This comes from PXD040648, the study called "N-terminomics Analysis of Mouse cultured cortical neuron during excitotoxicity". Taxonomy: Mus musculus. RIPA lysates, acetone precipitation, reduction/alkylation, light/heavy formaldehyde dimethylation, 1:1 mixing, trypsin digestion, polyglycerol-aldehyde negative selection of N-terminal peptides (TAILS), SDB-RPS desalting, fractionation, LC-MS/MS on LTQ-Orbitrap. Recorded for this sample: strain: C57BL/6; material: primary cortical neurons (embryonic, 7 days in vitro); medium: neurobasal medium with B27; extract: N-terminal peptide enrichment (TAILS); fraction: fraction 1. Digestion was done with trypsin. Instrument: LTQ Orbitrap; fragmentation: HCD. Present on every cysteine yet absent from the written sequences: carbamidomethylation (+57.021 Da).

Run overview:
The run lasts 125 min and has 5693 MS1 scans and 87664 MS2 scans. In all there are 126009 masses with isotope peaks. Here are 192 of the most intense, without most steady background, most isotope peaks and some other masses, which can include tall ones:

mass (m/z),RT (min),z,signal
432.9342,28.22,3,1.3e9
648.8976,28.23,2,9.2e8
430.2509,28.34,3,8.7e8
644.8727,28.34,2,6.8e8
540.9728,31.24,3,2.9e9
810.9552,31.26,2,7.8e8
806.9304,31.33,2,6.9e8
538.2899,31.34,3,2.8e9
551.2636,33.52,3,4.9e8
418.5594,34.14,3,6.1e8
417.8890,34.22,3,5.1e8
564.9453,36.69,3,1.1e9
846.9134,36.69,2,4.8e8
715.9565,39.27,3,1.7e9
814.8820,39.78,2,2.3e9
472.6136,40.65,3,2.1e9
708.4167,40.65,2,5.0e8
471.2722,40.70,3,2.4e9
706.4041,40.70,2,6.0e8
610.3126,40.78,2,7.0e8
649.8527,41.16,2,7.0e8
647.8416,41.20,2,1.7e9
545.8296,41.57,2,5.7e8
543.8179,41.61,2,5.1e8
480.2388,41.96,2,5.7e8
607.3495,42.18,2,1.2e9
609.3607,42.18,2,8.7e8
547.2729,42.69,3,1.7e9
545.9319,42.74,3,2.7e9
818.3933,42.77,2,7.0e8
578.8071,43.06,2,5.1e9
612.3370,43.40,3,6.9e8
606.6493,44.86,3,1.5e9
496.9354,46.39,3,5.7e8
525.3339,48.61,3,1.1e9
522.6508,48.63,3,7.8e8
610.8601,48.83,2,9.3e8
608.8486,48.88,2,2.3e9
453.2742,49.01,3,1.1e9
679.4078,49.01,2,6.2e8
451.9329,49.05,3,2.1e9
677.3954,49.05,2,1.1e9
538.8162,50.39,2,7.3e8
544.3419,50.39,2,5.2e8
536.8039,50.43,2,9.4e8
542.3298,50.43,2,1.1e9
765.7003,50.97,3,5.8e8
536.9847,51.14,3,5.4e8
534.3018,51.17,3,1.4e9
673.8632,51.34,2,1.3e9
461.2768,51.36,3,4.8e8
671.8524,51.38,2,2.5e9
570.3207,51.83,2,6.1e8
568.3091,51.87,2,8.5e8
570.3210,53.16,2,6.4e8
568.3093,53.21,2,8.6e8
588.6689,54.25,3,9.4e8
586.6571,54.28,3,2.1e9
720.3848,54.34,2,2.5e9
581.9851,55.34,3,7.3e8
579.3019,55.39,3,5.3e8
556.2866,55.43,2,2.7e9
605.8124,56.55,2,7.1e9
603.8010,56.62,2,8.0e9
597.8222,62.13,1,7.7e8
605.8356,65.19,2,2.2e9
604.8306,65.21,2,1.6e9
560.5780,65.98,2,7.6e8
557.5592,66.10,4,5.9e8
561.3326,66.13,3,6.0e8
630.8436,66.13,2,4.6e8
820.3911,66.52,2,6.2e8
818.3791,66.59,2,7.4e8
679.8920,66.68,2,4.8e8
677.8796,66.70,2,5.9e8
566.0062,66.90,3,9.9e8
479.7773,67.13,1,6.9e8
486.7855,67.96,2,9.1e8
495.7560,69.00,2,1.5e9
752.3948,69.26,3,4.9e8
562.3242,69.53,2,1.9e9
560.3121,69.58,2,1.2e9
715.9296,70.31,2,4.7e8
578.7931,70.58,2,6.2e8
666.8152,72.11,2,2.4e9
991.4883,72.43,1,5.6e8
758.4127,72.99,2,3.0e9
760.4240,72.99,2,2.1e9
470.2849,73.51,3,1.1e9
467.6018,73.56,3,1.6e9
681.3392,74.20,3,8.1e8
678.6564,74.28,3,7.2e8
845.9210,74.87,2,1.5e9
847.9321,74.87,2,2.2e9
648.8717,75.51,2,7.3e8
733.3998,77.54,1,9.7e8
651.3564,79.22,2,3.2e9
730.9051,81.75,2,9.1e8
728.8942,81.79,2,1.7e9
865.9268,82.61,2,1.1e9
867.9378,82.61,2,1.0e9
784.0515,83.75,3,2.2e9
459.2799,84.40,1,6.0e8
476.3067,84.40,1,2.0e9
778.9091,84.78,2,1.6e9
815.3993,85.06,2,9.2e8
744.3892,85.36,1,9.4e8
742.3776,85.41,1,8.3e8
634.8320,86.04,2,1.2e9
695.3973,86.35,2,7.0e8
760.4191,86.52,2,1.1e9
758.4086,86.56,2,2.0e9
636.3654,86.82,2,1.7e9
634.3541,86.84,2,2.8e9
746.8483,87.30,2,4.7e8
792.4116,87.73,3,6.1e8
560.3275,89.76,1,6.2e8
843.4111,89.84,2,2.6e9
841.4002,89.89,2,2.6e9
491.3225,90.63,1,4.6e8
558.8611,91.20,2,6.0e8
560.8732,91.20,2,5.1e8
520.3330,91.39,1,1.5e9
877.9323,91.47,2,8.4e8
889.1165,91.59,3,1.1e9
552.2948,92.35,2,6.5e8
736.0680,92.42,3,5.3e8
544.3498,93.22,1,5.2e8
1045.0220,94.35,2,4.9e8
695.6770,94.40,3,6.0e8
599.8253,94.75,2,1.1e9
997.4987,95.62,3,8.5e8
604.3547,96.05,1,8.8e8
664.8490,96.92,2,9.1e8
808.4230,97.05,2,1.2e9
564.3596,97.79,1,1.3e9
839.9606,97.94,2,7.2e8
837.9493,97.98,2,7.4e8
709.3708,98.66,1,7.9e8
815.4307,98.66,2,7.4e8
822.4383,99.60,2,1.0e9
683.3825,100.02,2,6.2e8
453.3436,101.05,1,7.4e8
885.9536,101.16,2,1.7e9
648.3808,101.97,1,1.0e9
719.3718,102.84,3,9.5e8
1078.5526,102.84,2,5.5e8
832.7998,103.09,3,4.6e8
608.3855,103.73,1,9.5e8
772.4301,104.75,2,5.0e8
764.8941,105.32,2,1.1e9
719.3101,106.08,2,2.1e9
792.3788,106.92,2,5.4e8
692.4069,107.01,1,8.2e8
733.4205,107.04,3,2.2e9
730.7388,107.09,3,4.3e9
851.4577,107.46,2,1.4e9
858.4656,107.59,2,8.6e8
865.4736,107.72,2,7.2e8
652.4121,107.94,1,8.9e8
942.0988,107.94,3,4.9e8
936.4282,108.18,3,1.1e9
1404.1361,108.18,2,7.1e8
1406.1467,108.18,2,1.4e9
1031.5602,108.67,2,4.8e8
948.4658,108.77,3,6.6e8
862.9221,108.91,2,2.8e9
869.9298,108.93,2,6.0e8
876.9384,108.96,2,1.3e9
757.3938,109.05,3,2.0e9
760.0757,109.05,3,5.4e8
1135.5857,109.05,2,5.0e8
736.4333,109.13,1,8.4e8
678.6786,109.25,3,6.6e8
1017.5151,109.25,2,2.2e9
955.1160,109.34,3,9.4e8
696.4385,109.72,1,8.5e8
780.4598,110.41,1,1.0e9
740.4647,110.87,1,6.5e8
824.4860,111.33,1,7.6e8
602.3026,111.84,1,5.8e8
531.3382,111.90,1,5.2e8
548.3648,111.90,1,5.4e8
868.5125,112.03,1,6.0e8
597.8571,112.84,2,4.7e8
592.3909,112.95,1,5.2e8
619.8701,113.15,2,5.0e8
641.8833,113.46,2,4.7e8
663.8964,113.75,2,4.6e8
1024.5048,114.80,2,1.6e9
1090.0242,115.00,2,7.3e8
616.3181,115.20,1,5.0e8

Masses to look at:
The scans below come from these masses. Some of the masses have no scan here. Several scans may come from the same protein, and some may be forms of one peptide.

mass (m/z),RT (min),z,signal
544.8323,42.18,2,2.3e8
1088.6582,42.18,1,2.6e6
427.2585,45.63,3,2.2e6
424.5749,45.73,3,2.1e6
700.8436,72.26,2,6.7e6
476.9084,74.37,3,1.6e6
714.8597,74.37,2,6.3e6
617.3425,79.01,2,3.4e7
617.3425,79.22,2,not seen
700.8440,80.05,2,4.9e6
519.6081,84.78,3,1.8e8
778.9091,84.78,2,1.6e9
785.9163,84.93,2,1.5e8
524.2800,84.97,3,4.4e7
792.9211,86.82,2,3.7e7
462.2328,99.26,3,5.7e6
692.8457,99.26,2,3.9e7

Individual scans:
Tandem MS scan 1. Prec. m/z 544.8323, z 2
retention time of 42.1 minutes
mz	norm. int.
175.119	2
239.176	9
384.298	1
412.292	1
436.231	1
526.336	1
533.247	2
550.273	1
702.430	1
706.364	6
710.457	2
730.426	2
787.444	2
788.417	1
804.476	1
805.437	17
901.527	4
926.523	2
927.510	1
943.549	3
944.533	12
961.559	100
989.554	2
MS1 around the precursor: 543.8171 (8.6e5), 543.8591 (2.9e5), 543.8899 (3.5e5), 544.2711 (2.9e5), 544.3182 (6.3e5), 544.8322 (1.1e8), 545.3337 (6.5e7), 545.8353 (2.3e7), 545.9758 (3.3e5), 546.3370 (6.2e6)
Fragment annotation: [(175.119, "y1 +R"), (436.231, "y4 +GFG"), (550.273, "y5 +N"), (706.364, "y7 +GV"), (805.437, "y8 +V"), (961.559, "y9 +K[Dimethyl]"), (710.457, "b7"), (533.247, "y5-NH3"), (944.533, "y9-NH3"), (412.292, "int K[Dimethyl]VGV")]
ID: [Dimethyl]-VK[Dimethyl]VGVNGFGR (good, 90%)
Protein: Glyceraldehyde-3-phosphate dehydrogenase (Gapdh, P16858)

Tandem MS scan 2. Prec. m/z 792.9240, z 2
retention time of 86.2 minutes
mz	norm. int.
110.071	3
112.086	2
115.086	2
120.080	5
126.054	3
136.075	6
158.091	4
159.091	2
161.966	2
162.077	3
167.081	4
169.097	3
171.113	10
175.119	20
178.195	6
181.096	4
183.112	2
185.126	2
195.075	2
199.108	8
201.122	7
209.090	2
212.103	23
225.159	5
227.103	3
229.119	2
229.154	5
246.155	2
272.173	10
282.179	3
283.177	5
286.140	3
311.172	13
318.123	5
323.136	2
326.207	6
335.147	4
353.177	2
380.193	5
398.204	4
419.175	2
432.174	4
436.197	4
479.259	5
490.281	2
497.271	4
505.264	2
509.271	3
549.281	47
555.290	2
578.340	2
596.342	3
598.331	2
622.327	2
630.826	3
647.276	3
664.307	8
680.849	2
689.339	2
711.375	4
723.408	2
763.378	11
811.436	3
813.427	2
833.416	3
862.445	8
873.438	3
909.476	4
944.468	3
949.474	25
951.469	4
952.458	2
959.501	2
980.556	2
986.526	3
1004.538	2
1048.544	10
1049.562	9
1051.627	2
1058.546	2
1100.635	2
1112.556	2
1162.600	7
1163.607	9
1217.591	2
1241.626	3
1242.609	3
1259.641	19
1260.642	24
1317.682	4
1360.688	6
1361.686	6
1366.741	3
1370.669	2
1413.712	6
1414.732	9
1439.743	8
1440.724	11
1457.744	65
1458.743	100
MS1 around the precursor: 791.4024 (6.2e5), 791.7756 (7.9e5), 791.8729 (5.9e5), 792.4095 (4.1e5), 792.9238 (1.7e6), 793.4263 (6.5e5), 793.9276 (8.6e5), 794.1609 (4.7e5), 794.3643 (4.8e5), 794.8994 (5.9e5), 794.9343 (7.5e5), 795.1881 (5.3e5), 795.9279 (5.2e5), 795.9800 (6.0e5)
Fragment annotation: [(175.119, "y1 +R"), (335.147, "y2 +C"), (436.197, "y3 +T"), (549.281, "y4 +L"), (664.307, "y5 +D"), (763.378, "y6 +V"), (862.445, "y7 +V"), (949.474, "y8 +S"), (1048.544, "y9 +V"), (1162.600, "y10 +N"), (1259.641, "y11 +P"), (1360.688, "y12 +T"), (680.849, "y12++"), (1457.744, "y13 +P"), (225.159, "b2 +[Dimethyl]-VP"), (326.207, "b3 +T"), (723.408, "b7"), (158.091, "y1-NH3"), (318.123, "y2-NH3"), (419.175, "y3-NH3"), (647.276, "y5-NH3"), (1241.626, "y11-H2O"), (1242.609, "y11-NH3"), (1439.743, "y13-H2O"), (1440.724, "y13-NH3"), (171.113, "int PT-CO"), (181.096, "int PT-H2O"), (199.108, "int PT"), (201.122, "int DL-CO"), (212.103, "int PN"), (229.119, "int DL"), (311.172, "int PNV"), (398.204, "int PNVS"), (497.271, "int PNVSV"), (509.271, "int PTPNV"), (596.342, "int PNVSVV"), (112.086, "immonium R-NH3"), (1163.607, "y10 isotope"), (1260.642, "y11 isotope"), (1361.686, "y12 isotope"), (1458.743, "y13 isotope")]
ID: [Dimethyl]-VPTPNVSVVDLTCR (good, 90%)
Protein: Glyceraldehyde-3-phosphate dehydrogenase (Gapdh, P16858) (or a close relative)

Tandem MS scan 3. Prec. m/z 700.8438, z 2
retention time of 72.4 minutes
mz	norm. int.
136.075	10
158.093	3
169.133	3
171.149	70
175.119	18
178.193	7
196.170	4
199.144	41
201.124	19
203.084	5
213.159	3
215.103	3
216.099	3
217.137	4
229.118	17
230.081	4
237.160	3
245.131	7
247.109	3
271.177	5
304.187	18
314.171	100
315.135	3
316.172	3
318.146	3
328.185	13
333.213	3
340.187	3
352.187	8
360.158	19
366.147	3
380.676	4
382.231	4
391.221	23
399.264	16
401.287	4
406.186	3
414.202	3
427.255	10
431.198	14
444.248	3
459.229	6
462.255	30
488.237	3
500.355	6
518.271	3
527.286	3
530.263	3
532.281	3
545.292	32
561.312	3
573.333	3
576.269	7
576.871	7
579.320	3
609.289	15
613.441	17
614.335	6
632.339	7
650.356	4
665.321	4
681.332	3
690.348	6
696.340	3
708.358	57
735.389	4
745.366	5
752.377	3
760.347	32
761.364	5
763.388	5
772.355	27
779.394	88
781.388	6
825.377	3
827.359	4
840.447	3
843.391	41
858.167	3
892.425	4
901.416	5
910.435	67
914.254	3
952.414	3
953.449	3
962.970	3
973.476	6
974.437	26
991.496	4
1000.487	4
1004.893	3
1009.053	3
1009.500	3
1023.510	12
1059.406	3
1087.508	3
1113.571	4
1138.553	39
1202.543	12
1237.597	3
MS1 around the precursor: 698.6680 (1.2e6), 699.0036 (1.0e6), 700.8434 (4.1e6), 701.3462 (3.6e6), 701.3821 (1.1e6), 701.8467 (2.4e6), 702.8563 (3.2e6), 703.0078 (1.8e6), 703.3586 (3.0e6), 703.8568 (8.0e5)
Fragment annotation: [(304.187, "y2 +K[Dimethyl]E"), (391.221, "y3 +S"), (462.255, "y4 +A"), (609.289, "y5 +M[Oxidation]"), (772.355, "y6 +Y"), (843.391, "y7 +A"), (974.437, "y8 +M"), (1087.508, "y9 +L"), (1202.543, "y10 +D"), (199.144, "b2 +VV"), (314.171, "b3 +D"), (427.255, "b4 +L"), (444.248, "y4-H2O"), (545.292, "y5-CH4SO"), (708.358, "y6-CH4SO"), (779.394, "y7-CH4SO"), (825.377, "y7-H2O"), (910.435, "y8-CH4SO"), (171.149, "a2"), (328.185, "int VDL"), (360.158, "int DLM"), (366.147, "int MAY"), (431.198, "int DLMA"), (459.229, "int VDLM"), (136.075, "immonium Y")]
ID: VVDLMAYM[Oxidation]ASK[Dimethyl]E (good, 90%)
Protein: Glyceraldehyde-3-phosphate dehydrogenase (Gapdh, P16858)

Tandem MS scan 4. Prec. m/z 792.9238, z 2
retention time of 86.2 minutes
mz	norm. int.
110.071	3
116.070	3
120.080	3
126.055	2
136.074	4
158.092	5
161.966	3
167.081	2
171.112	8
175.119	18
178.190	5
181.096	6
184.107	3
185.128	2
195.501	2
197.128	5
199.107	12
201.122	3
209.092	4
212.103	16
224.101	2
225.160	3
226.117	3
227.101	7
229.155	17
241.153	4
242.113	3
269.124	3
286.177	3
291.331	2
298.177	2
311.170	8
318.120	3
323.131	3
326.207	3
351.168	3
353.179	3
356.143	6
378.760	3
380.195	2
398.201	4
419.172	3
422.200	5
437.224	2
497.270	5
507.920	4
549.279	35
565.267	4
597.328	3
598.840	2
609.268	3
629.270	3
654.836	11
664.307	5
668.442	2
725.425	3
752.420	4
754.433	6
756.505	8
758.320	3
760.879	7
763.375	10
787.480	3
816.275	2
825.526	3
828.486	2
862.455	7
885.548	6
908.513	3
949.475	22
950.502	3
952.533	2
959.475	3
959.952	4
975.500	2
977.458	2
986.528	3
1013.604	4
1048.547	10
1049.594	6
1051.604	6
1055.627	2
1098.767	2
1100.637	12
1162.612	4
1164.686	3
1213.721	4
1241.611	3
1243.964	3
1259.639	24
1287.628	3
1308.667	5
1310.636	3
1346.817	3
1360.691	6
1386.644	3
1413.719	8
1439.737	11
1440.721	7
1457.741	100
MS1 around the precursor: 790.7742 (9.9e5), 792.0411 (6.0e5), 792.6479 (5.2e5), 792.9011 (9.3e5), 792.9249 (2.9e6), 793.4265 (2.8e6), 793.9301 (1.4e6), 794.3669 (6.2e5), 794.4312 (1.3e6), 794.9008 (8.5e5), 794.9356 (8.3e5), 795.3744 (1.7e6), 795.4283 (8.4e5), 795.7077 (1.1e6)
The same precursor as scan 2 and at about the same time. Recurring here: scan 2's y4, y5, y6, y8, y9, y11, y12 and y13.
Fragment annotation: [(175.119, "y1 +R"), (549.279, "y4 +LTC"), (664.307, "y5 +D"), (763.375, "y6 +V"), (949.475, "y8 +SV"), (1048.547, "y9 +V"), (1259.639, "y11 +PN"), (1360.691, "y12 +T"), (1457.741, "y13 +P"), (225.160, "b2 +[Dimethyl]-VP"), (326.207, "b3 +T"), (158.092, "y1-NH3"), (318.120, "y2-NH3"), (419.172, "y3-NH3"), (1439.737, "y13-H2O"), (1440.721, "y13-NH3"), (171.112, "int PT-CO"), (181.096, "int PT-H2O"), (184.107, "int PN-CO"), (199.107, "int PT"), (212.103, "int PN"), (286.177, "int VSV"), (311.170, "int PNV"), (398.201, "int PNVS"), (497.270, "int PNVSV")]
ID: [Dimethyl]-VPTPNVSVVDLTCR (good, 90%)
Protein: Glyceraldehyde-3-phosphate dehydrogenase (Gapdh, P16858) (or a close relative)

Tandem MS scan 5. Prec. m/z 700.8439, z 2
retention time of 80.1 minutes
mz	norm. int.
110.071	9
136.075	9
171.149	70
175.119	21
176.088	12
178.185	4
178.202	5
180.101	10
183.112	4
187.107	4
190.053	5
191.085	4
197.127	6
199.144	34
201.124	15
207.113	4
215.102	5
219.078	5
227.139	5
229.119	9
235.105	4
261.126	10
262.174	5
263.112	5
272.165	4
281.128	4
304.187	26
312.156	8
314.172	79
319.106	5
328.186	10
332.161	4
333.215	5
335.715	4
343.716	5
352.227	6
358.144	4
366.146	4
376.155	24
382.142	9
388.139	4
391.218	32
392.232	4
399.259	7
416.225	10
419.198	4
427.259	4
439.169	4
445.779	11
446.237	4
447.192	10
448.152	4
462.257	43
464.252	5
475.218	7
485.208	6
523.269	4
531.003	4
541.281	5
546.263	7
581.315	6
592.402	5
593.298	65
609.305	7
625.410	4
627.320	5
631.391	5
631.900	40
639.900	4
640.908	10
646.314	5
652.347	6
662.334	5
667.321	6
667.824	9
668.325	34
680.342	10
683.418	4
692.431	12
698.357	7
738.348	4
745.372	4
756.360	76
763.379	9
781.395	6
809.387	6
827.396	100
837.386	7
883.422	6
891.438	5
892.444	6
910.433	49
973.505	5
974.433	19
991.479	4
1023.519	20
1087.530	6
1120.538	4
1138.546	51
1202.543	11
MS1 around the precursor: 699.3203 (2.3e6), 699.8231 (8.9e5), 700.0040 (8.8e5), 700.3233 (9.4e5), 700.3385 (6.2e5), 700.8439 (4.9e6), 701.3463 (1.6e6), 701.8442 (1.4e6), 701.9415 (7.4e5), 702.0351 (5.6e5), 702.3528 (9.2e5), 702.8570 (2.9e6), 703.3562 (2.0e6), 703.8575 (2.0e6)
Same precursor as scan 3, but 8 min later. A modification may sit on another residue here, which would move the fragments between the two sites. The peaks in common include that scan's b2, b3, b4, y2, y3, y4, y8 and y10.
Fragment annotation: [(304.187, "y2 +K[Dimethyl]E"), (391.218, "y3 +S"), (462.257, "y4 +A"), (593.298, "y5 +M"), (756.360, "y6 +Y"), (827.396, "y7 +A"), (974.433, "y8 +M[Oxidation]"), (1202.543, "y10 +DL"), (199.144, "b2 +VV"), (314.172, "b3 +D"), (427.259, "b4 +L"), (627.320, "b11++"), (738.348, "y6-H2O"), (809.387, "y7-H2O"), (910.433, "y8-CH4SO"), (1023.519, "y9-CH4SO"), (1138.546, "y10-CH4SO"), (171.149, "a2"), (399.259, "a4"), (187.107, "int VD-CO"), (191.085, "int M[Oxidation]A-CO"), (201.124, "int DL-CO"), (215.102, "int VD"), (219.078, "int M[Oxidation]A"), (229.119, "int DL"), (261.126, "int LM[Oxidation]"), (328.186, "int VDL"), (366.146, "int AYM"), (376.155, "int DLM[Oxidation]"), (382.142, "int M[Oxidation]AY"), (447.192, "int DLM[Oxidation]A"), (136.075, "immonium Y")]
ID: VVDLM[Oxidation]AYMASK[Dimethyl]E (fair, 80%); alternatively something unlisted (speculative, 20%)
Protein: Glyceraldehyde-3-phosphate dehydrogenase (Gapdh, P16858), if the peptide is right

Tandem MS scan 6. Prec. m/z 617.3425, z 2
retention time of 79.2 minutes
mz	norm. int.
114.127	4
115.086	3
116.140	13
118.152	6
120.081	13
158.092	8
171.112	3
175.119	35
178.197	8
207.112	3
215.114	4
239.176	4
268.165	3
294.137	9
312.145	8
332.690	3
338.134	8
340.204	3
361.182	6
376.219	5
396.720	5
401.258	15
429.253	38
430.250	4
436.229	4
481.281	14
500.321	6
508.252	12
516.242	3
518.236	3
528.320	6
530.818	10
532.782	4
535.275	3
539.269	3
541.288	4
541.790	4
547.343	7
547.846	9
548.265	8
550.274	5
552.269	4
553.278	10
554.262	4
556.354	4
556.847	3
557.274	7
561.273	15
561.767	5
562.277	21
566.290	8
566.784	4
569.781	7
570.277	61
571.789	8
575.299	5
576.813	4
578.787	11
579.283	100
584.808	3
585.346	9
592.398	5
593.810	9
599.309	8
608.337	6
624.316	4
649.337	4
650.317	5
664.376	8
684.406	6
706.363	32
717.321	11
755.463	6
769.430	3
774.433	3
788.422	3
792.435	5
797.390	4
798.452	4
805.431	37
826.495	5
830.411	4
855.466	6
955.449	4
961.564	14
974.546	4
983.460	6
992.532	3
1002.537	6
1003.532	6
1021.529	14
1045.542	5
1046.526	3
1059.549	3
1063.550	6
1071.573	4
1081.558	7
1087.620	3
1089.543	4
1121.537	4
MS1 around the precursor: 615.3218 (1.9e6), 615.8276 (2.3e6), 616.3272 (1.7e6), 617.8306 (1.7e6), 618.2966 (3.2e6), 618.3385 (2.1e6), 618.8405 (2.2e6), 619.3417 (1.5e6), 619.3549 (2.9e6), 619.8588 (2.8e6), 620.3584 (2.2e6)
Against scan 1, this peptide measures about 145.02 Da heavier. The peaks in common include scan 1's y1, y4, y5, y7 and y8. Shifted by that mass: scan 1's b7 to 855.466 (b8 here).
Fragment annotation: [(175.119, "y1 +R"), (436.229, "y4 +GFG"), (550.274, "y5 +N"), (649.337, "y6 +V"), (706.363, "y7 +G"), (805.431, "y8 +V"), (429.253, "b3 +MVK[Butyryl]"), (528.320, "b4 +V"), (585.346, "b5 +G"), (684.406, "b6 +V"), (798.452, "b7 +N"), (855.466, "b8 +G"), (1002.537, "b9 +F"), (1059.549, "b10 +G"), (158.092, "y1-NH3"), (215.114, "y2-NH3"), (401.258, "a3"), (974.546, "a9"), (608.337, "parent-H2O++"), (120.081, "immonium F"), (1003.532, "b9 isotope")]
ID: MVK[Butyryl]VGVNGFGR (tentative, 60%); alternatively something unlisted (tentative, 40%)
Protein: Glyceraldehyde-3-phosphate dehydrogenase (Gapdh, P16858), if the peptide is right

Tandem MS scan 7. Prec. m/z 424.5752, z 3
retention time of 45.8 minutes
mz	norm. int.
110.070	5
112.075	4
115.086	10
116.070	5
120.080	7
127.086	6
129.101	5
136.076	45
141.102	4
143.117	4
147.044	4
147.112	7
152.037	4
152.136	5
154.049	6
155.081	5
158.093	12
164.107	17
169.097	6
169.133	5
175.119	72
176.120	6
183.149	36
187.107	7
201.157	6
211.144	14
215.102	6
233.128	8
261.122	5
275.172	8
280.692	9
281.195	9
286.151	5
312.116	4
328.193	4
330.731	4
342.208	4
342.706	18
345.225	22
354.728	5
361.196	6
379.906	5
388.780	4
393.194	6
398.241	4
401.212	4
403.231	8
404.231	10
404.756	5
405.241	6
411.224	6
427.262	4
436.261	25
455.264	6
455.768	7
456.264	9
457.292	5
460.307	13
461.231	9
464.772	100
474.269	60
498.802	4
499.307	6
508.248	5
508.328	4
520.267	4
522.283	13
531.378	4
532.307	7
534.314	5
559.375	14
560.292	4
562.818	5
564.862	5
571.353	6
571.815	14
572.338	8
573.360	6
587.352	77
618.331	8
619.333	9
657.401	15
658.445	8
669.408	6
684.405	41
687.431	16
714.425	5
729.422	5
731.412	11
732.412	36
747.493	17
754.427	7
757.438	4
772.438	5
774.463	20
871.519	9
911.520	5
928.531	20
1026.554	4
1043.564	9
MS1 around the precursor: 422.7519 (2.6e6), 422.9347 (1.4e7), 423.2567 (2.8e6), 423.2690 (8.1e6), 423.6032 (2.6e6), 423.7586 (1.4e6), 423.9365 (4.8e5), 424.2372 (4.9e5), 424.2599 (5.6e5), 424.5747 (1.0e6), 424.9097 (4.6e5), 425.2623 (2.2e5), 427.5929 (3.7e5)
Fragment annotation: [(175.119, "y1 +R"), (361.196, "y2 +W"), (687.431, "y5 +GK[Dimethyl]L"), (774.463, "y6 +S"), (871.519, "y7 +P"), (436.261, "y7++"), (928.531, "y8 +G"), (464.772, "y8++"), (1043.564, "y9 +D"), (522.283, "y9++"), (571.815, "y10++ +V"), (911.520, "b9"), (456.264, "b9++"), (158.093, "y1-NH3"), (757.438, "y6-NH3"), (455.768, "y8-H2O++"), (562.818, "y10-H2O++"), (211.144, "b2-H2O"), (201.157, "a2"), (398.241, "int PSGK[Dimethyl]")]
ID: [Dimethyl]-TVDGPSGK[Dimethyl]LWR (good, 90%)
Protein: Glyceraldehyde-3-phosphate dehydrogenase (Gapdh, P16858)

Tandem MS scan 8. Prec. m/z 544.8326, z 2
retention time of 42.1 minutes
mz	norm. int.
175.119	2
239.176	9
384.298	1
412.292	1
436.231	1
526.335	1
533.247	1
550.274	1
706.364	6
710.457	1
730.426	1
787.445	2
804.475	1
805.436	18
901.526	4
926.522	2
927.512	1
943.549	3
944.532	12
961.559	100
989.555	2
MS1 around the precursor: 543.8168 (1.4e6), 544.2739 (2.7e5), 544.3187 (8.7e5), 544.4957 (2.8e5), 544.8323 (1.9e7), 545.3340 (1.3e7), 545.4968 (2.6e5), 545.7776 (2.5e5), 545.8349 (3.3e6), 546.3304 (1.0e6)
Same precursor as scan 1 and at about the same time. Shared peaks include that scan's b7, y1, y4, y5, y7, y8 and y9.
Fragment annotation: [(175.119, "y1 +R"), (436.231, "y4 +GFG"), (550.274, "y5 +N"), (706.364, "y7 +GV"), (805.436, "y8 +V"), (961.559, "y9 +K[Dimethyl]"), (710.457, "b7"), (533.247, "y5-NH3"), (944.532, "y9-NH3"), (412.292, "int K[Dimethyl]VGV")]
ID: [Dimethyl]-VK[Dimethyl]VGVNGFGR (good, 90%)
Protein: Glyceraldehyde-3-phosphate dehydrogenase (Gapdh, P16858)

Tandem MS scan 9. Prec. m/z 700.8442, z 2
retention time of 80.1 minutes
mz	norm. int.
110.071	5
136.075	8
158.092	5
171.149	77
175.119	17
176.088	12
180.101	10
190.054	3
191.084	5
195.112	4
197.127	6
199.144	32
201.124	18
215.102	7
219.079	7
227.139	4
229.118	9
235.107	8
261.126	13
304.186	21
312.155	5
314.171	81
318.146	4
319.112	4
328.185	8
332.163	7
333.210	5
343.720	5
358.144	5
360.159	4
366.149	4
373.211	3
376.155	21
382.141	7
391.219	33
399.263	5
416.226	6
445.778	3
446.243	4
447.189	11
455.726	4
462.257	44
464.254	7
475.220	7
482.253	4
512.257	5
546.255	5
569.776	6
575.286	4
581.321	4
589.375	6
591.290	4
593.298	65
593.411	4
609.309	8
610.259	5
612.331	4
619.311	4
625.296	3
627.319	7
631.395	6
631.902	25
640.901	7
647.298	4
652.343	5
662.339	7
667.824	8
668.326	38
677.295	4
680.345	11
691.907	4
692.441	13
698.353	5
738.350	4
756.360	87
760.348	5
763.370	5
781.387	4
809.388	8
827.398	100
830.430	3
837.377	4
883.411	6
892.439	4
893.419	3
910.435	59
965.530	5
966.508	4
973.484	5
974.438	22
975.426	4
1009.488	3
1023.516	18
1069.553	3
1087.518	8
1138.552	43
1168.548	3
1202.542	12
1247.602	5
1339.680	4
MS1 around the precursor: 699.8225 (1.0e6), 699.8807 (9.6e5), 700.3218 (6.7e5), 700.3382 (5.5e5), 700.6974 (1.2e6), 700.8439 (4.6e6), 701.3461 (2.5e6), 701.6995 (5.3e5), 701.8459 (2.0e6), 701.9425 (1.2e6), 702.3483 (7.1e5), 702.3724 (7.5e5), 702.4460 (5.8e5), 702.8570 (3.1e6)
The same precursor as scan 3, but 8 min later. A modification may sit on another residue here, which would move the fragments between the two sites. Shared peaks include that scan's b2, b3, y2, y3, y4, y8, y9 and y10.
Fragment annotation: [(304.186, "y2 +K[Dimethyl]E"), (391.219, "y3 +S"), (462.257, "y4 +A"), (593.298, "y5 +M"), (756.360, "y6 +Y"), (827.398, "y7 +A"), (974.438, "y8 +M[Oxidation]"), (1087.518, "y9 +L"), (1202.542, "y10 +D"), (199.144, "b2 +VV"), (314.171, "b3 +D"), (627.319, "b11++"), (373.211, "y3-H2O"), (575.286, "y5-H2O"), (738.350, "y6-H2O"), (809.388, "y7-H2O"), (910.435, "y8-CH4SO"), (1023.516, "y9-CH4SO"), (1138.552, "y10-CH4SO"), (171.149, "a2"), (191.084, "int M[Oxidation]A-CO"), (201.124, "int DL-CO"), (215.102, "int VD"), (219.079, "int M[Oxidation]A"), (229.118, "int DL"), (235.107, "int AY"), (261.126, "int LM[Oxidation]"), (328.185, "int VDL"), (332.163, "int LM[Oxidation]A"), (366.149, "int AYM"), (376.155, "int DLM[Oxidation]"), (382.141, "int M[Oxidation]AY"), (446.243, "int MASK[Dimethyl]"), (447.189, "int DLM[Oxidation]A"), (475.220, "int VDLM[Oxidation]"), (136.075, "immonium Y")]
ID: VVDLM[Oxidation]AYMASK[Dimethyl]E (fair, 80%); alternatively something unlisted (speculative, 20%)
Protein: Glyceraldehyde-3-phosphate dehydrogenase (Gapdh, P16858), if the peptide is right

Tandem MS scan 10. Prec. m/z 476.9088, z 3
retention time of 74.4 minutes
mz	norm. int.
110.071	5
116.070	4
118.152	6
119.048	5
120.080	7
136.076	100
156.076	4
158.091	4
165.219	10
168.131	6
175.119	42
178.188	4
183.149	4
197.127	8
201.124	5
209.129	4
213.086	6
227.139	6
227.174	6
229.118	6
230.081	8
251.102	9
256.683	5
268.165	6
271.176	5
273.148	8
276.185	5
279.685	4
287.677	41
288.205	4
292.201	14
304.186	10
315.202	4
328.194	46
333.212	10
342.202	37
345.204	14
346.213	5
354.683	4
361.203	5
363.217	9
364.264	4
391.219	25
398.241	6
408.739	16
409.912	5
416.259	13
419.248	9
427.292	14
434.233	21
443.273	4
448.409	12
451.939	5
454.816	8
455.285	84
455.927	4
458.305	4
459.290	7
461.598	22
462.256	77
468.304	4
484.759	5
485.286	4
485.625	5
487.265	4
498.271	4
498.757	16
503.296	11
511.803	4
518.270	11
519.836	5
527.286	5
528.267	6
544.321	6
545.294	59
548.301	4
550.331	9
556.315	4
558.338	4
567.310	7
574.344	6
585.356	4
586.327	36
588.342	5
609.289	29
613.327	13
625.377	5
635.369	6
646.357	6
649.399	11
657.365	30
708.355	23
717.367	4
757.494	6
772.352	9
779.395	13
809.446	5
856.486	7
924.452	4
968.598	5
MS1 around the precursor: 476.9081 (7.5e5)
Compared with scan 3, the neutral mass is about 28.03 Da heavier. The peaks in common include that scan's y2, y3, y4, y5 and y6. Moved by the same mass: scan 3's b2 to 227.174, b3 to 342.202, b4 to 455.285.
Fragment annotation: [(304.186, "y2 +K[Dimethyl]E"), (391.219, "y3 +S"), (462.256, "y4 +A"), (609.289, "y5 +M[Oxidation]"), (772.352, "y6 +Y"), (227.174, "b2 +[Dimethyl]-VV"), (342.202, "b3 +D"), (455.285, "b4 +L"), (586.327, "b5 +M"), (657.365, "b6 +A"), (545.294, "y5-CH4SO"), (708.355, "y6-CH4SO"), (779.395, "y7-CH4SO"), (427.292, "a4"), (315.202, "int ASK[Dimethyl]"), (136.076, "immonium Y")]
ID: [Dimethyl]-VVDLMAYM[Oxidation]ASK[Dimethyl]E (good, 90%)
Protein: Glyceraldehyde-3-phosphate dehydrogenase (Gapdh, P16858)

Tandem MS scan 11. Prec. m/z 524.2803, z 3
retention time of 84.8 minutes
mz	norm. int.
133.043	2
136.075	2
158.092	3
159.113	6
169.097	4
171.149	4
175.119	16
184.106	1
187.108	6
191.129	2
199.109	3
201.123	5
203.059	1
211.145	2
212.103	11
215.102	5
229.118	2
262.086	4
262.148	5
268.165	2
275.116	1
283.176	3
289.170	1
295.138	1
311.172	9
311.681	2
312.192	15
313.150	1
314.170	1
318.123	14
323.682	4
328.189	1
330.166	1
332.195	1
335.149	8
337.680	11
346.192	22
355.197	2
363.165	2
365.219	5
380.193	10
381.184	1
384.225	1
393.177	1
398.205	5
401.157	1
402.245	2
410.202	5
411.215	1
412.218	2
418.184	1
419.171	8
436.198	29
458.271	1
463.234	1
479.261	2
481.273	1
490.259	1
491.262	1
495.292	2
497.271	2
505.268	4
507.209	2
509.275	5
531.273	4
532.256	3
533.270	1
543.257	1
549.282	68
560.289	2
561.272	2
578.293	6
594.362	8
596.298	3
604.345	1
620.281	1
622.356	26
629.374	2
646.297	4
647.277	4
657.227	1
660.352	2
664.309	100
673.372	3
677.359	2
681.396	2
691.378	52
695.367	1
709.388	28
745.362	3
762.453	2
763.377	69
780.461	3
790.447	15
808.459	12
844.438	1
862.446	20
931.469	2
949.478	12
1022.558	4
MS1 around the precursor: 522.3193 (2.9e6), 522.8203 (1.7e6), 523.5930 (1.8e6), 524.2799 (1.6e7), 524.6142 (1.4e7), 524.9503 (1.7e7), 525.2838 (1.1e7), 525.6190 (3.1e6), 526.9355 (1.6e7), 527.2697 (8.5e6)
Fragment annotation: [(175.119, "y1 +R"), (335.149, "y2 +C"), (436.198, "y3 +T"), (549.282, "y4 +L"), (664.309, "y5 +D"), (763.377, "y6 +V"), (509.275, "b5"), (695.367, "b7 +VS"), (808.459, "b8 +I"), (1022.558, "b10 +VD"), (158.092, "y1-NH3"), (318.123, "y2-NH3"), (418.184, "y3-H2O"), (419.171, "y3-NH3"), (531.273, "y4-H2O"), (532.256, "y4-NH3"), (646.297, "y5-H2O"), (647.277, "y5-NH3"), (745.362, "y6-H2O"), (491.262, "b5-H2O"), (677.359, "b7-H2O"), (790.447, "b8-H2O"), (780.461, "a8"), (159.113, "int VS-CO"), (169.097, "int VS-H2O"), (184.106, "int PN-CO"), (187.108, "int VS"), (199.109, "int PT"), (201.123, "int SI"), (212.103, "int PN"), (215.102, "int VD"), (229.118, "int DL"), (262.086, "int TC"), (295.138, "int TPN-H2O"), (311.172, "int PNV"), (313.150, "int TPN"), (328.189, "int IVD"), (330.166, "int DLT"), (398.205, "int PNVS"), (410.202, "int PTPN"), (412.218, "int TPNV"), (133.043, "immonium C(cam)")]
ID: VPTPNVSIVDLTCR (firm, 98%)
Protein: a variant or close relative of Glyceraldehyde-3-phosphate dehydrogenase (Gapdh, P16858)

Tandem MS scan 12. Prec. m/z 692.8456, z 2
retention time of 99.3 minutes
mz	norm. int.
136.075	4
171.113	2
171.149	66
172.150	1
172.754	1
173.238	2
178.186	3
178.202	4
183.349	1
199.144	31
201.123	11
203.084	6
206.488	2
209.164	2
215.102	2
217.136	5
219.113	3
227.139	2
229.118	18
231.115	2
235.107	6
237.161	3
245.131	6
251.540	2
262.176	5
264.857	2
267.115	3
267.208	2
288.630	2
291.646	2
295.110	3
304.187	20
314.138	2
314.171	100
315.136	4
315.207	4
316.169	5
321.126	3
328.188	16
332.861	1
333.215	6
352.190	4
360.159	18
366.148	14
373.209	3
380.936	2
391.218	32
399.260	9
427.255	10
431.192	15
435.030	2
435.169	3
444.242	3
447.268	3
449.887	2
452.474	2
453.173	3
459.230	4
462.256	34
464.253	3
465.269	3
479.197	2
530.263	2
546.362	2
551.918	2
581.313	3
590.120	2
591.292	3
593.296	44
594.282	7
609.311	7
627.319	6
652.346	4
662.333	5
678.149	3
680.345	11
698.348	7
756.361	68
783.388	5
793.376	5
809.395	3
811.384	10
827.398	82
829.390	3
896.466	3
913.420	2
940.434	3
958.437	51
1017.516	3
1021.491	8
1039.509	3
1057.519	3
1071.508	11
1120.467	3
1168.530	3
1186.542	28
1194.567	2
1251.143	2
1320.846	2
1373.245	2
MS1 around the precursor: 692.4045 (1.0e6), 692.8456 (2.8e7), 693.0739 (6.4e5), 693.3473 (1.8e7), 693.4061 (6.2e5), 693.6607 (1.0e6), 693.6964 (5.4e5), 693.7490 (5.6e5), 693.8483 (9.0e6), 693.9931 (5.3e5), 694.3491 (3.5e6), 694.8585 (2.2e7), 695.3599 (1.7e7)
Relative to scan 3, this peptide measures about 16.00 Da lighter. The peaks in common include that scan's b2, b3, b4, y2, y3 and y4. Shifted by that mass: scan 3's y5 to 593.296, y6 to 756.361, y7 to 827.398, y8 to 958.437, y10 to 1186.542.
Fragment annotation: [(304.187, "y2 +K[Dimethyl]E"), (391.218, "y3 +S"), (462.256, "y4 +A"), (593.296, "y5 +M"), (756.361, "y6 +Y"), (827.398, "y7 +A"), (958.437, "y8 +M"), (1186.542, "y10 +DL"), (199.144, "b2 +VV"), (314.171, "b3 +D"), (427.255, "b4 +L"), (373.209, "y3-H2O"), (444.242, "y4-H2O"), (940.434, "y8-H2O"), (1168.530, "y10-H2O"), (171.149, "a2"), (399.260, "a4"), (201.123, "int DL-CO"), (203.084, "int MA"), (215.102, "int VD"), (217.136, "int LM-CO"), (229.118, "int DL"), (235.107, "int AY"), (245.131, "int LM"), (267.115, "int YM-CO"), (295.110, "int YM"), (316.169, "int LMA"), (328.188, "int VDL"), (360.159, "int DLM"), (366.148, "int MAY"), (459.230, "int VDLM"), (136.075, "immonium Y")]
ID: VVDLMAYMASK[Dimethyl]E (good, 90%)
Protein: Glyceraldehyde-3-phosphate dehydrogenase (Gapdh, P16858)

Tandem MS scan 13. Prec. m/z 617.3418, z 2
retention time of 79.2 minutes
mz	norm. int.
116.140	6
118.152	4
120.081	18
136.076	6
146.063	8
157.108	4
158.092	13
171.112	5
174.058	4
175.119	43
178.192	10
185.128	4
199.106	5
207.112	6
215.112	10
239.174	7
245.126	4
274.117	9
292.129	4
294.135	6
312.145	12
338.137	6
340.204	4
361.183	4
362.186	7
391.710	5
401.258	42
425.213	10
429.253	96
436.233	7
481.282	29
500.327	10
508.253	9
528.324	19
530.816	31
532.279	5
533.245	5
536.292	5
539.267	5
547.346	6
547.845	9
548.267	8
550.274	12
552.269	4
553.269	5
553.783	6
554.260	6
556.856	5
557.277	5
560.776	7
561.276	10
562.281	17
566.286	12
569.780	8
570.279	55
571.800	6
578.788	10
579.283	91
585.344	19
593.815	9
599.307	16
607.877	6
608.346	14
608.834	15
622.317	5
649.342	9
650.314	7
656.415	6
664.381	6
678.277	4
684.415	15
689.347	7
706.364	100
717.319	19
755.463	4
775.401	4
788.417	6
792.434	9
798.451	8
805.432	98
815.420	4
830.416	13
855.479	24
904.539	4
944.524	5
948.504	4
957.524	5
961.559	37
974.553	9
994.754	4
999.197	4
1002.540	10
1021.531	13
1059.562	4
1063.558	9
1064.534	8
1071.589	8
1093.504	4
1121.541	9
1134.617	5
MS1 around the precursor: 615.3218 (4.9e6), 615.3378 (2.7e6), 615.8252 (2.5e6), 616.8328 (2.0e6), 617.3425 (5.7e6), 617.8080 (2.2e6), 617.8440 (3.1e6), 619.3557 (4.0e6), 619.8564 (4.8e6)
Against scan 8, the neutral mass is about 145.02 Da heavier. Recurring here: scan 8's y1, y4, y5, y7 and y8. Moved by the same mass: that scan's b7 to 855.479 (b8 here).
Fragment annotation: [(175.119, "y1 +R"), (436.233, "y4 +GFG"), (550.274, "y5 +N"), (649.342, "y6 +V"), (706.364, "y7 +G"), (805.432, "y8 +V"), (429.253, "b3 +MVK[Butyryl]"), (528.324, "b4 +V"), (585.344, "b5 +G"), (684.415, "b6 +V"), (798.451, "b7 +N"), (855.479, "b8 +G"), (1002.540, "b9 +F"), (1059.562, "b10 +G"), (157.108, "y1-H2O"), (158.092, "y1-NH3"), (215.112, "y2-NH3"), (362.186, "y3-NH3"), (533.245, "y5-NH3"), (689.347, "y7-NH3"), (788.417, "y8-NH3"), (401.258, "a3"), (500.327, "a4"), (656.415, "a6"), (974.553, "a9"), (608.346, "parent-H2O++"), (608.834, "parent-NH3++"), (120.081, "immonium F")]
ID: MVK[Butyryl]VGVNGFGR (tentative, 60%); alternatively something unlisted (tentative, 40%)
Protein: Glyceraldehyde-3-phosphate dehydrogenase (Gapdh, P16858), if the peptide is right

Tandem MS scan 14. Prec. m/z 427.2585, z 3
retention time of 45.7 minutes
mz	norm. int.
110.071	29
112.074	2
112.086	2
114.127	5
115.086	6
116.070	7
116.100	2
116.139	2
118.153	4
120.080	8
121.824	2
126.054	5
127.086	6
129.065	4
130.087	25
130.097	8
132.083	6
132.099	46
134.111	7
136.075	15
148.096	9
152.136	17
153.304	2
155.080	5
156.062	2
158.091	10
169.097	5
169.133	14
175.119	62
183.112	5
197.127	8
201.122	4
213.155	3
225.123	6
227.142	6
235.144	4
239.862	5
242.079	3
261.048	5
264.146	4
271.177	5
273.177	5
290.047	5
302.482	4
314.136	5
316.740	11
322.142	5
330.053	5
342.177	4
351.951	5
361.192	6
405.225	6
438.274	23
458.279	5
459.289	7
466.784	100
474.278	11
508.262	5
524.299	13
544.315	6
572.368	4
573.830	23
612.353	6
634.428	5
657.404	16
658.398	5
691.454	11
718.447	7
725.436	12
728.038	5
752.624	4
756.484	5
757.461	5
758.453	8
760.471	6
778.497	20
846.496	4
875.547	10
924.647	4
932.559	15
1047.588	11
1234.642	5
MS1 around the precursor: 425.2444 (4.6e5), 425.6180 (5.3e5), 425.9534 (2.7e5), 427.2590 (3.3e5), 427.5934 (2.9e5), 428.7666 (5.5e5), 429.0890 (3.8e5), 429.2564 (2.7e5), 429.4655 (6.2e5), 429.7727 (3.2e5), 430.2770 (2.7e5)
Fragment annotation: [(175.119, "y1 +R"), (361.192, "y2 +W"), (474.278, "y3 +L"), (634.428, "y4 +K[Dimethyl:2H(4)]"), (691.454, "y5 +G"), (778.497, "y6 +S"), (875.547, "y7 +P"), (438.274, "y7++"), (932.559, "y8 +G"), (466.784, "y8++"), (1047.588, "y9 +D"), (524.299, "y9++"), (573.830, "y10++ +V"), (134.111, "b1 +[Dimethyl:2H(4)]-T"), (405.225, "b4 +VDG"), (158.091, "y1-NH3"), (760.471, "y6-H2O"), (458.279, "y8-NH3++"), (544.315, "b10-H2O++"), (127.086, "int GP-CO"), (155.080, "int GP"), (112.086, "immonium R-NH3")]
ID: [Dimethyl:2H(4)]-TVDGPSGK[Dimethyl:2H(4)]LWR (good, 90%)
Protein: Glyceraldehyde-3-phosphate dehydrogenase (Gapdh, P16858)

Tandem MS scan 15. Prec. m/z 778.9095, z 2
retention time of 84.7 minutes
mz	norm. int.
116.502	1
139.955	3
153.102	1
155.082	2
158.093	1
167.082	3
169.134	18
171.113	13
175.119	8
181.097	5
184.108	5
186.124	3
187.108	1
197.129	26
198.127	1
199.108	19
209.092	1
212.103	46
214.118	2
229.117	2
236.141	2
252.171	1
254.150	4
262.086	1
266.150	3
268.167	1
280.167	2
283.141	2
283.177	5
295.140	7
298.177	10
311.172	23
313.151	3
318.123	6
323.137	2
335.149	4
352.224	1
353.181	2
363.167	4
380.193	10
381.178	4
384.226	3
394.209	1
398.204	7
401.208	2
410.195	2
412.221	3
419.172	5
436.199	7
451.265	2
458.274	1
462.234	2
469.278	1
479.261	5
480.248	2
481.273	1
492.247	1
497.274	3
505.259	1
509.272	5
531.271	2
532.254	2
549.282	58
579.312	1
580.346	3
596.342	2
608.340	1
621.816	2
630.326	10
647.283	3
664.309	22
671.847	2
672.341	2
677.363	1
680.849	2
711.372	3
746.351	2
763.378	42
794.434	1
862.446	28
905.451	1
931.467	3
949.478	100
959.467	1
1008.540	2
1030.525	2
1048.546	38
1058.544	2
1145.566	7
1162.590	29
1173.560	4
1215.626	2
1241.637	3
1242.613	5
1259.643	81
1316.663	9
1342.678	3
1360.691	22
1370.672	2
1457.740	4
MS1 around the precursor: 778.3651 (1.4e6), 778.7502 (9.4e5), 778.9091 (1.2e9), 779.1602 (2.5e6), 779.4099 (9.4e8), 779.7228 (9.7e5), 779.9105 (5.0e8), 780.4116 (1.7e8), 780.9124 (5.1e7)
Relative to scan 4, this peptide measures about 28.03 Da lighter. The peaks in common include that scan's y4, y5, y6, y8, y9, y11, y12 and y13. Moved by the same mass: that scan's b2 to 197.129, b3 to 298.177.
Fragment annotation: [(175.119, "y1 +R"), (335.149, "y2 +C"), (436.199, "y3 +T"), (549.282, "y4 +L"), (664.309, "y5 +D"), (763.378, "y6 +V"), (862.446, "y7 +V"), (949.478, "y8 +S"), (1048.546, "y9 +V"), (1162.590, "y10 +N"), (1259.643, "y11 +P"), (630.326, "y11++"), (1360.691, "y12 +T"), (680.849, "y12++"), (1457.740, "y13 +P"), (197.129, "b2 +VP"), (298.177, "b3 +T"), (509.272, "b5 +PN"), (608.340, "b6 +V"), (1008.540, "b10"), (158.093, "y1-NH3"), (318.123, "y2-NH3"), (419.172, "y3-NH3"), (531.271, "y4-H2O"), (532.254, "y4-NH3"), (647.283, "y5-NH3"), (746.351, "y6-NH3"), (931.467, "y8-H2O"), (1145.566, "y10-NH3"), (1241.637, "y11-H2O"), (1242.613, "y11-NH3"), (621.816, "y11-NH3++"), (1342.678, "y12-H2O"), (671.847, "y12-H2O++"), (672.341, "y12-NH3++"), (280.167, "b3-H2O"), (492.247, "b5-NH3"), (677.363, "b7-H2O"), (169.134, "a2"), (580.346, "a6"), (171.113, "int PT-CO"), (181.097, "int PT-H2O"), (184.108, "int PN-CO"), (186.124, "int NV-CO"), (187.108, "int VS"), (199.108, "int PT"), (212.103, "int PN"), (214.118, "int NV"), (229.117, "int DL"), (262.086, "int TC"), (295.140, "int TPN-H2O"), (311.172, "int PNV"), (313.151, "int TPN"), (398.204, "int PNVS"), (412.221, "int TPNV"), (497.274, "int PNVSV"), (596.342, "int PNVSVV")]
ID: VPTPNVSVVDLTCR (firm, 99%)
Protein: Glyceraldehyde-3-phosphate dehydrogenase (Gapdh, P16858) (or a close relative)

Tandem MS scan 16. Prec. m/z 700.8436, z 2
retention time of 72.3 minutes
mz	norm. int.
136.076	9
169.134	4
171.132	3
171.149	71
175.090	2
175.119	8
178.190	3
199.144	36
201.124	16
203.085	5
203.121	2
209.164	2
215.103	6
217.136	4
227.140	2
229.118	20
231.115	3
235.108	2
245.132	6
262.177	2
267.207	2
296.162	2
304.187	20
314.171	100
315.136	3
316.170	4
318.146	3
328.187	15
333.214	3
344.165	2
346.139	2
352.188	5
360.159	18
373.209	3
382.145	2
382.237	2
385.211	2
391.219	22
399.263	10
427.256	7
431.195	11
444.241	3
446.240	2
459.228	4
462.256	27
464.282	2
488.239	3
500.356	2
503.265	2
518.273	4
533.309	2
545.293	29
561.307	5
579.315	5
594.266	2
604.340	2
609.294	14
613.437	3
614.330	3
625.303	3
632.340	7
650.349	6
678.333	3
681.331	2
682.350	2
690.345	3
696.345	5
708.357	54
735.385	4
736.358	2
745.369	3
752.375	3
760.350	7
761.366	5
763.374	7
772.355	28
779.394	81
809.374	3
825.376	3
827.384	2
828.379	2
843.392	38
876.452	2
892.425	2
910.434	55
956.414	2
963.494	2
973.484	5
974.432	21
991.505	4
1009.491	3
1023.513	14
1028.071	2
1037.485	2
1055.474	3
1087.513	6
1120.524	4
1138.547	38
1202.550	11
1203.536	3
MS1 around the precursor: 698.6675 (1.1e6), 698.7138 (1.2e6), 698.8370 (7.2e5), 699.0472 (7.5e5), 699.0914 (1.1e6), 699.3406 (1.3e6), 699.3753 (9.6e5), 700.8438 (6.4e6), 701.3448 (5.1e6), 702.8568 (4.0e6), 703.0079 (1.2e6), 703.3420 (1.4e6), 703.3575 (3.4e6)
Same precursor as scan 3 and at about the same time. Recurring here: that scan's y3, y4, y5, y6, y7, y8, y9 and y10.
Fragment annotation: [(304.187, "y2 +K[Dimethyl]E"), (391.219, "y3 +S"), (462.256, "y4 +A"), (609.294, "y5 +M[Oxidation]"), (772.355, "y6 +Y"), (843.392, "y7 +A"), (974.432, "y8 +M"), (1087.513, "y9 +L"), (1202.550, "y10 +D"), (199.144, "b2 +VV"), (314.171, "b3 +D"), (427.256, "b4 +L"), (373.209, "y3-H2O"), (444.241, "y4-H2O"), (545.293, "y5-CH4SO"), (708.357, "y6-CH4SO"), (779.394, "y7-CH4SO"), (825.376, "y7-H2O"), (910.434, "y8-CH4SO"), (956.414, "y8-H2O"), (1023.513, "y9-CH4SO"), (1138.547, "y10-CH4SO"), (296.162, "b3-H2O"), (171.149, "a2"), (399.263, "a4"), (175.090, "int MA-CO"), (201.124, "int DL-CO"), (203.085, "int MA"), (215.103, "int VD"), (217.136, "int LM-CO"), (229.118, "int DL"), (235.108, "int AY"), (245.132, "int LM"), (316.170, "int LMA"), (328.187, "int VDL"), (360.159, "int DLM"), (382.145, "int AYM[Oxidation]"), (431.195, "int DLMA"), (459.228, "int VDLM"), (136.076, "immonium Y")]
ID: VVDLMAYM[Oxidation]ASK[Dimethyl]E (good, 90%)
Protein: Glyceraldehyde-3-phosphate dehydrogenase (Gapdh, P16858)

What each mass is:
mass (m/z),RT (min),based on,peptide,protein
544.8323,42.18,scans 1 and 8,[Dimethyl]-VK[Dimethyl]VGVNGFGR,Gapdh
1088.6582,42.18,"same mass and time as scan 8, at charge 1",[Dimethyl]-VK[Dimethyl]VGVNGFGR,Gapdh
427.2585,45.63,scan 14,[Dimethyl:2H(4)]-TVDGPSGK[Dimethyl:2H(4)]LWR,Gapdh
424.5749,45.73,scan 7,[Dimethyl]-TVDGPSGK[Dimethyl]LWR,Gapdh
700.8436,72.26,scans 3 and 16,VVDLMAYM[Oxidation]ASK[Dimethyl]E,Gapdh
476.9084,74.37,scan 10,[Dimethyl]-VVDLMAYM[Oxidation]ASK[Dimethyl]E,Gapdh
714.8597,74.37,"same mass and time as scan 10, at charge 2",[Dimethyl]-VVDLMAYM[Oxidation]ASK[Dimethyl]E,Gapdh
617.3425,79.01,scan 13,MVK[Butyryl]VGVNGFGR (uncertain),"Gapdh, if the peptide is right"
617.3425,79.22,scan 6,MVK[Butyryl]VGVNGFGR (uncertain),"Gapdh, if the peptide is right"
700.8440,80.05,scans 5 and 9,VVDLM[Oxidation]AYMASK[Dimethyl]E (uncertain),"Gapdh, if the peptide is right"
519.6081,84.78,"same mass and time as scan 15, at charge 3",VPTPNVSVVDLTCR,Gapdh (or a close relative)
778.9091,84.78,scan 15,VPTPNVSVVDLTCR,Gapdh (or a close relative)
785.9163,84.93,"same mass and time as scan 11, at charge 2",VPTPNVSIVDLTCR,a variant or close relative of Gapdh
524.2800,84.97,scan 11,VPTPNVSIVDLTCR,a variant or close relative of Gapdh
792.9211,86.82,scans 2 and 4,[Dimethyl]-VPTPNVSVVDLTCR,Gapdh (or a close relative)
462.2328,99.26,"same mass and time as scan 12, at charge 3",VVDLMAYMASK[Dimethyl]E,Gapdh
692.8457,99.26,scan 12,VVDLMAYMASK[Dimethyl]E,Gapdh

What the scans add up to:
- Scans 1, 2, 3, 4, 7, 8, 10, 11, 12, 14, 15 and 16: 5 peptides of Glyceraldehyde-3-phosphate dehydrogenase (Gapdh, P16858) or of its close relatives. Scans 5, 6, 9 and 13 may belong here too.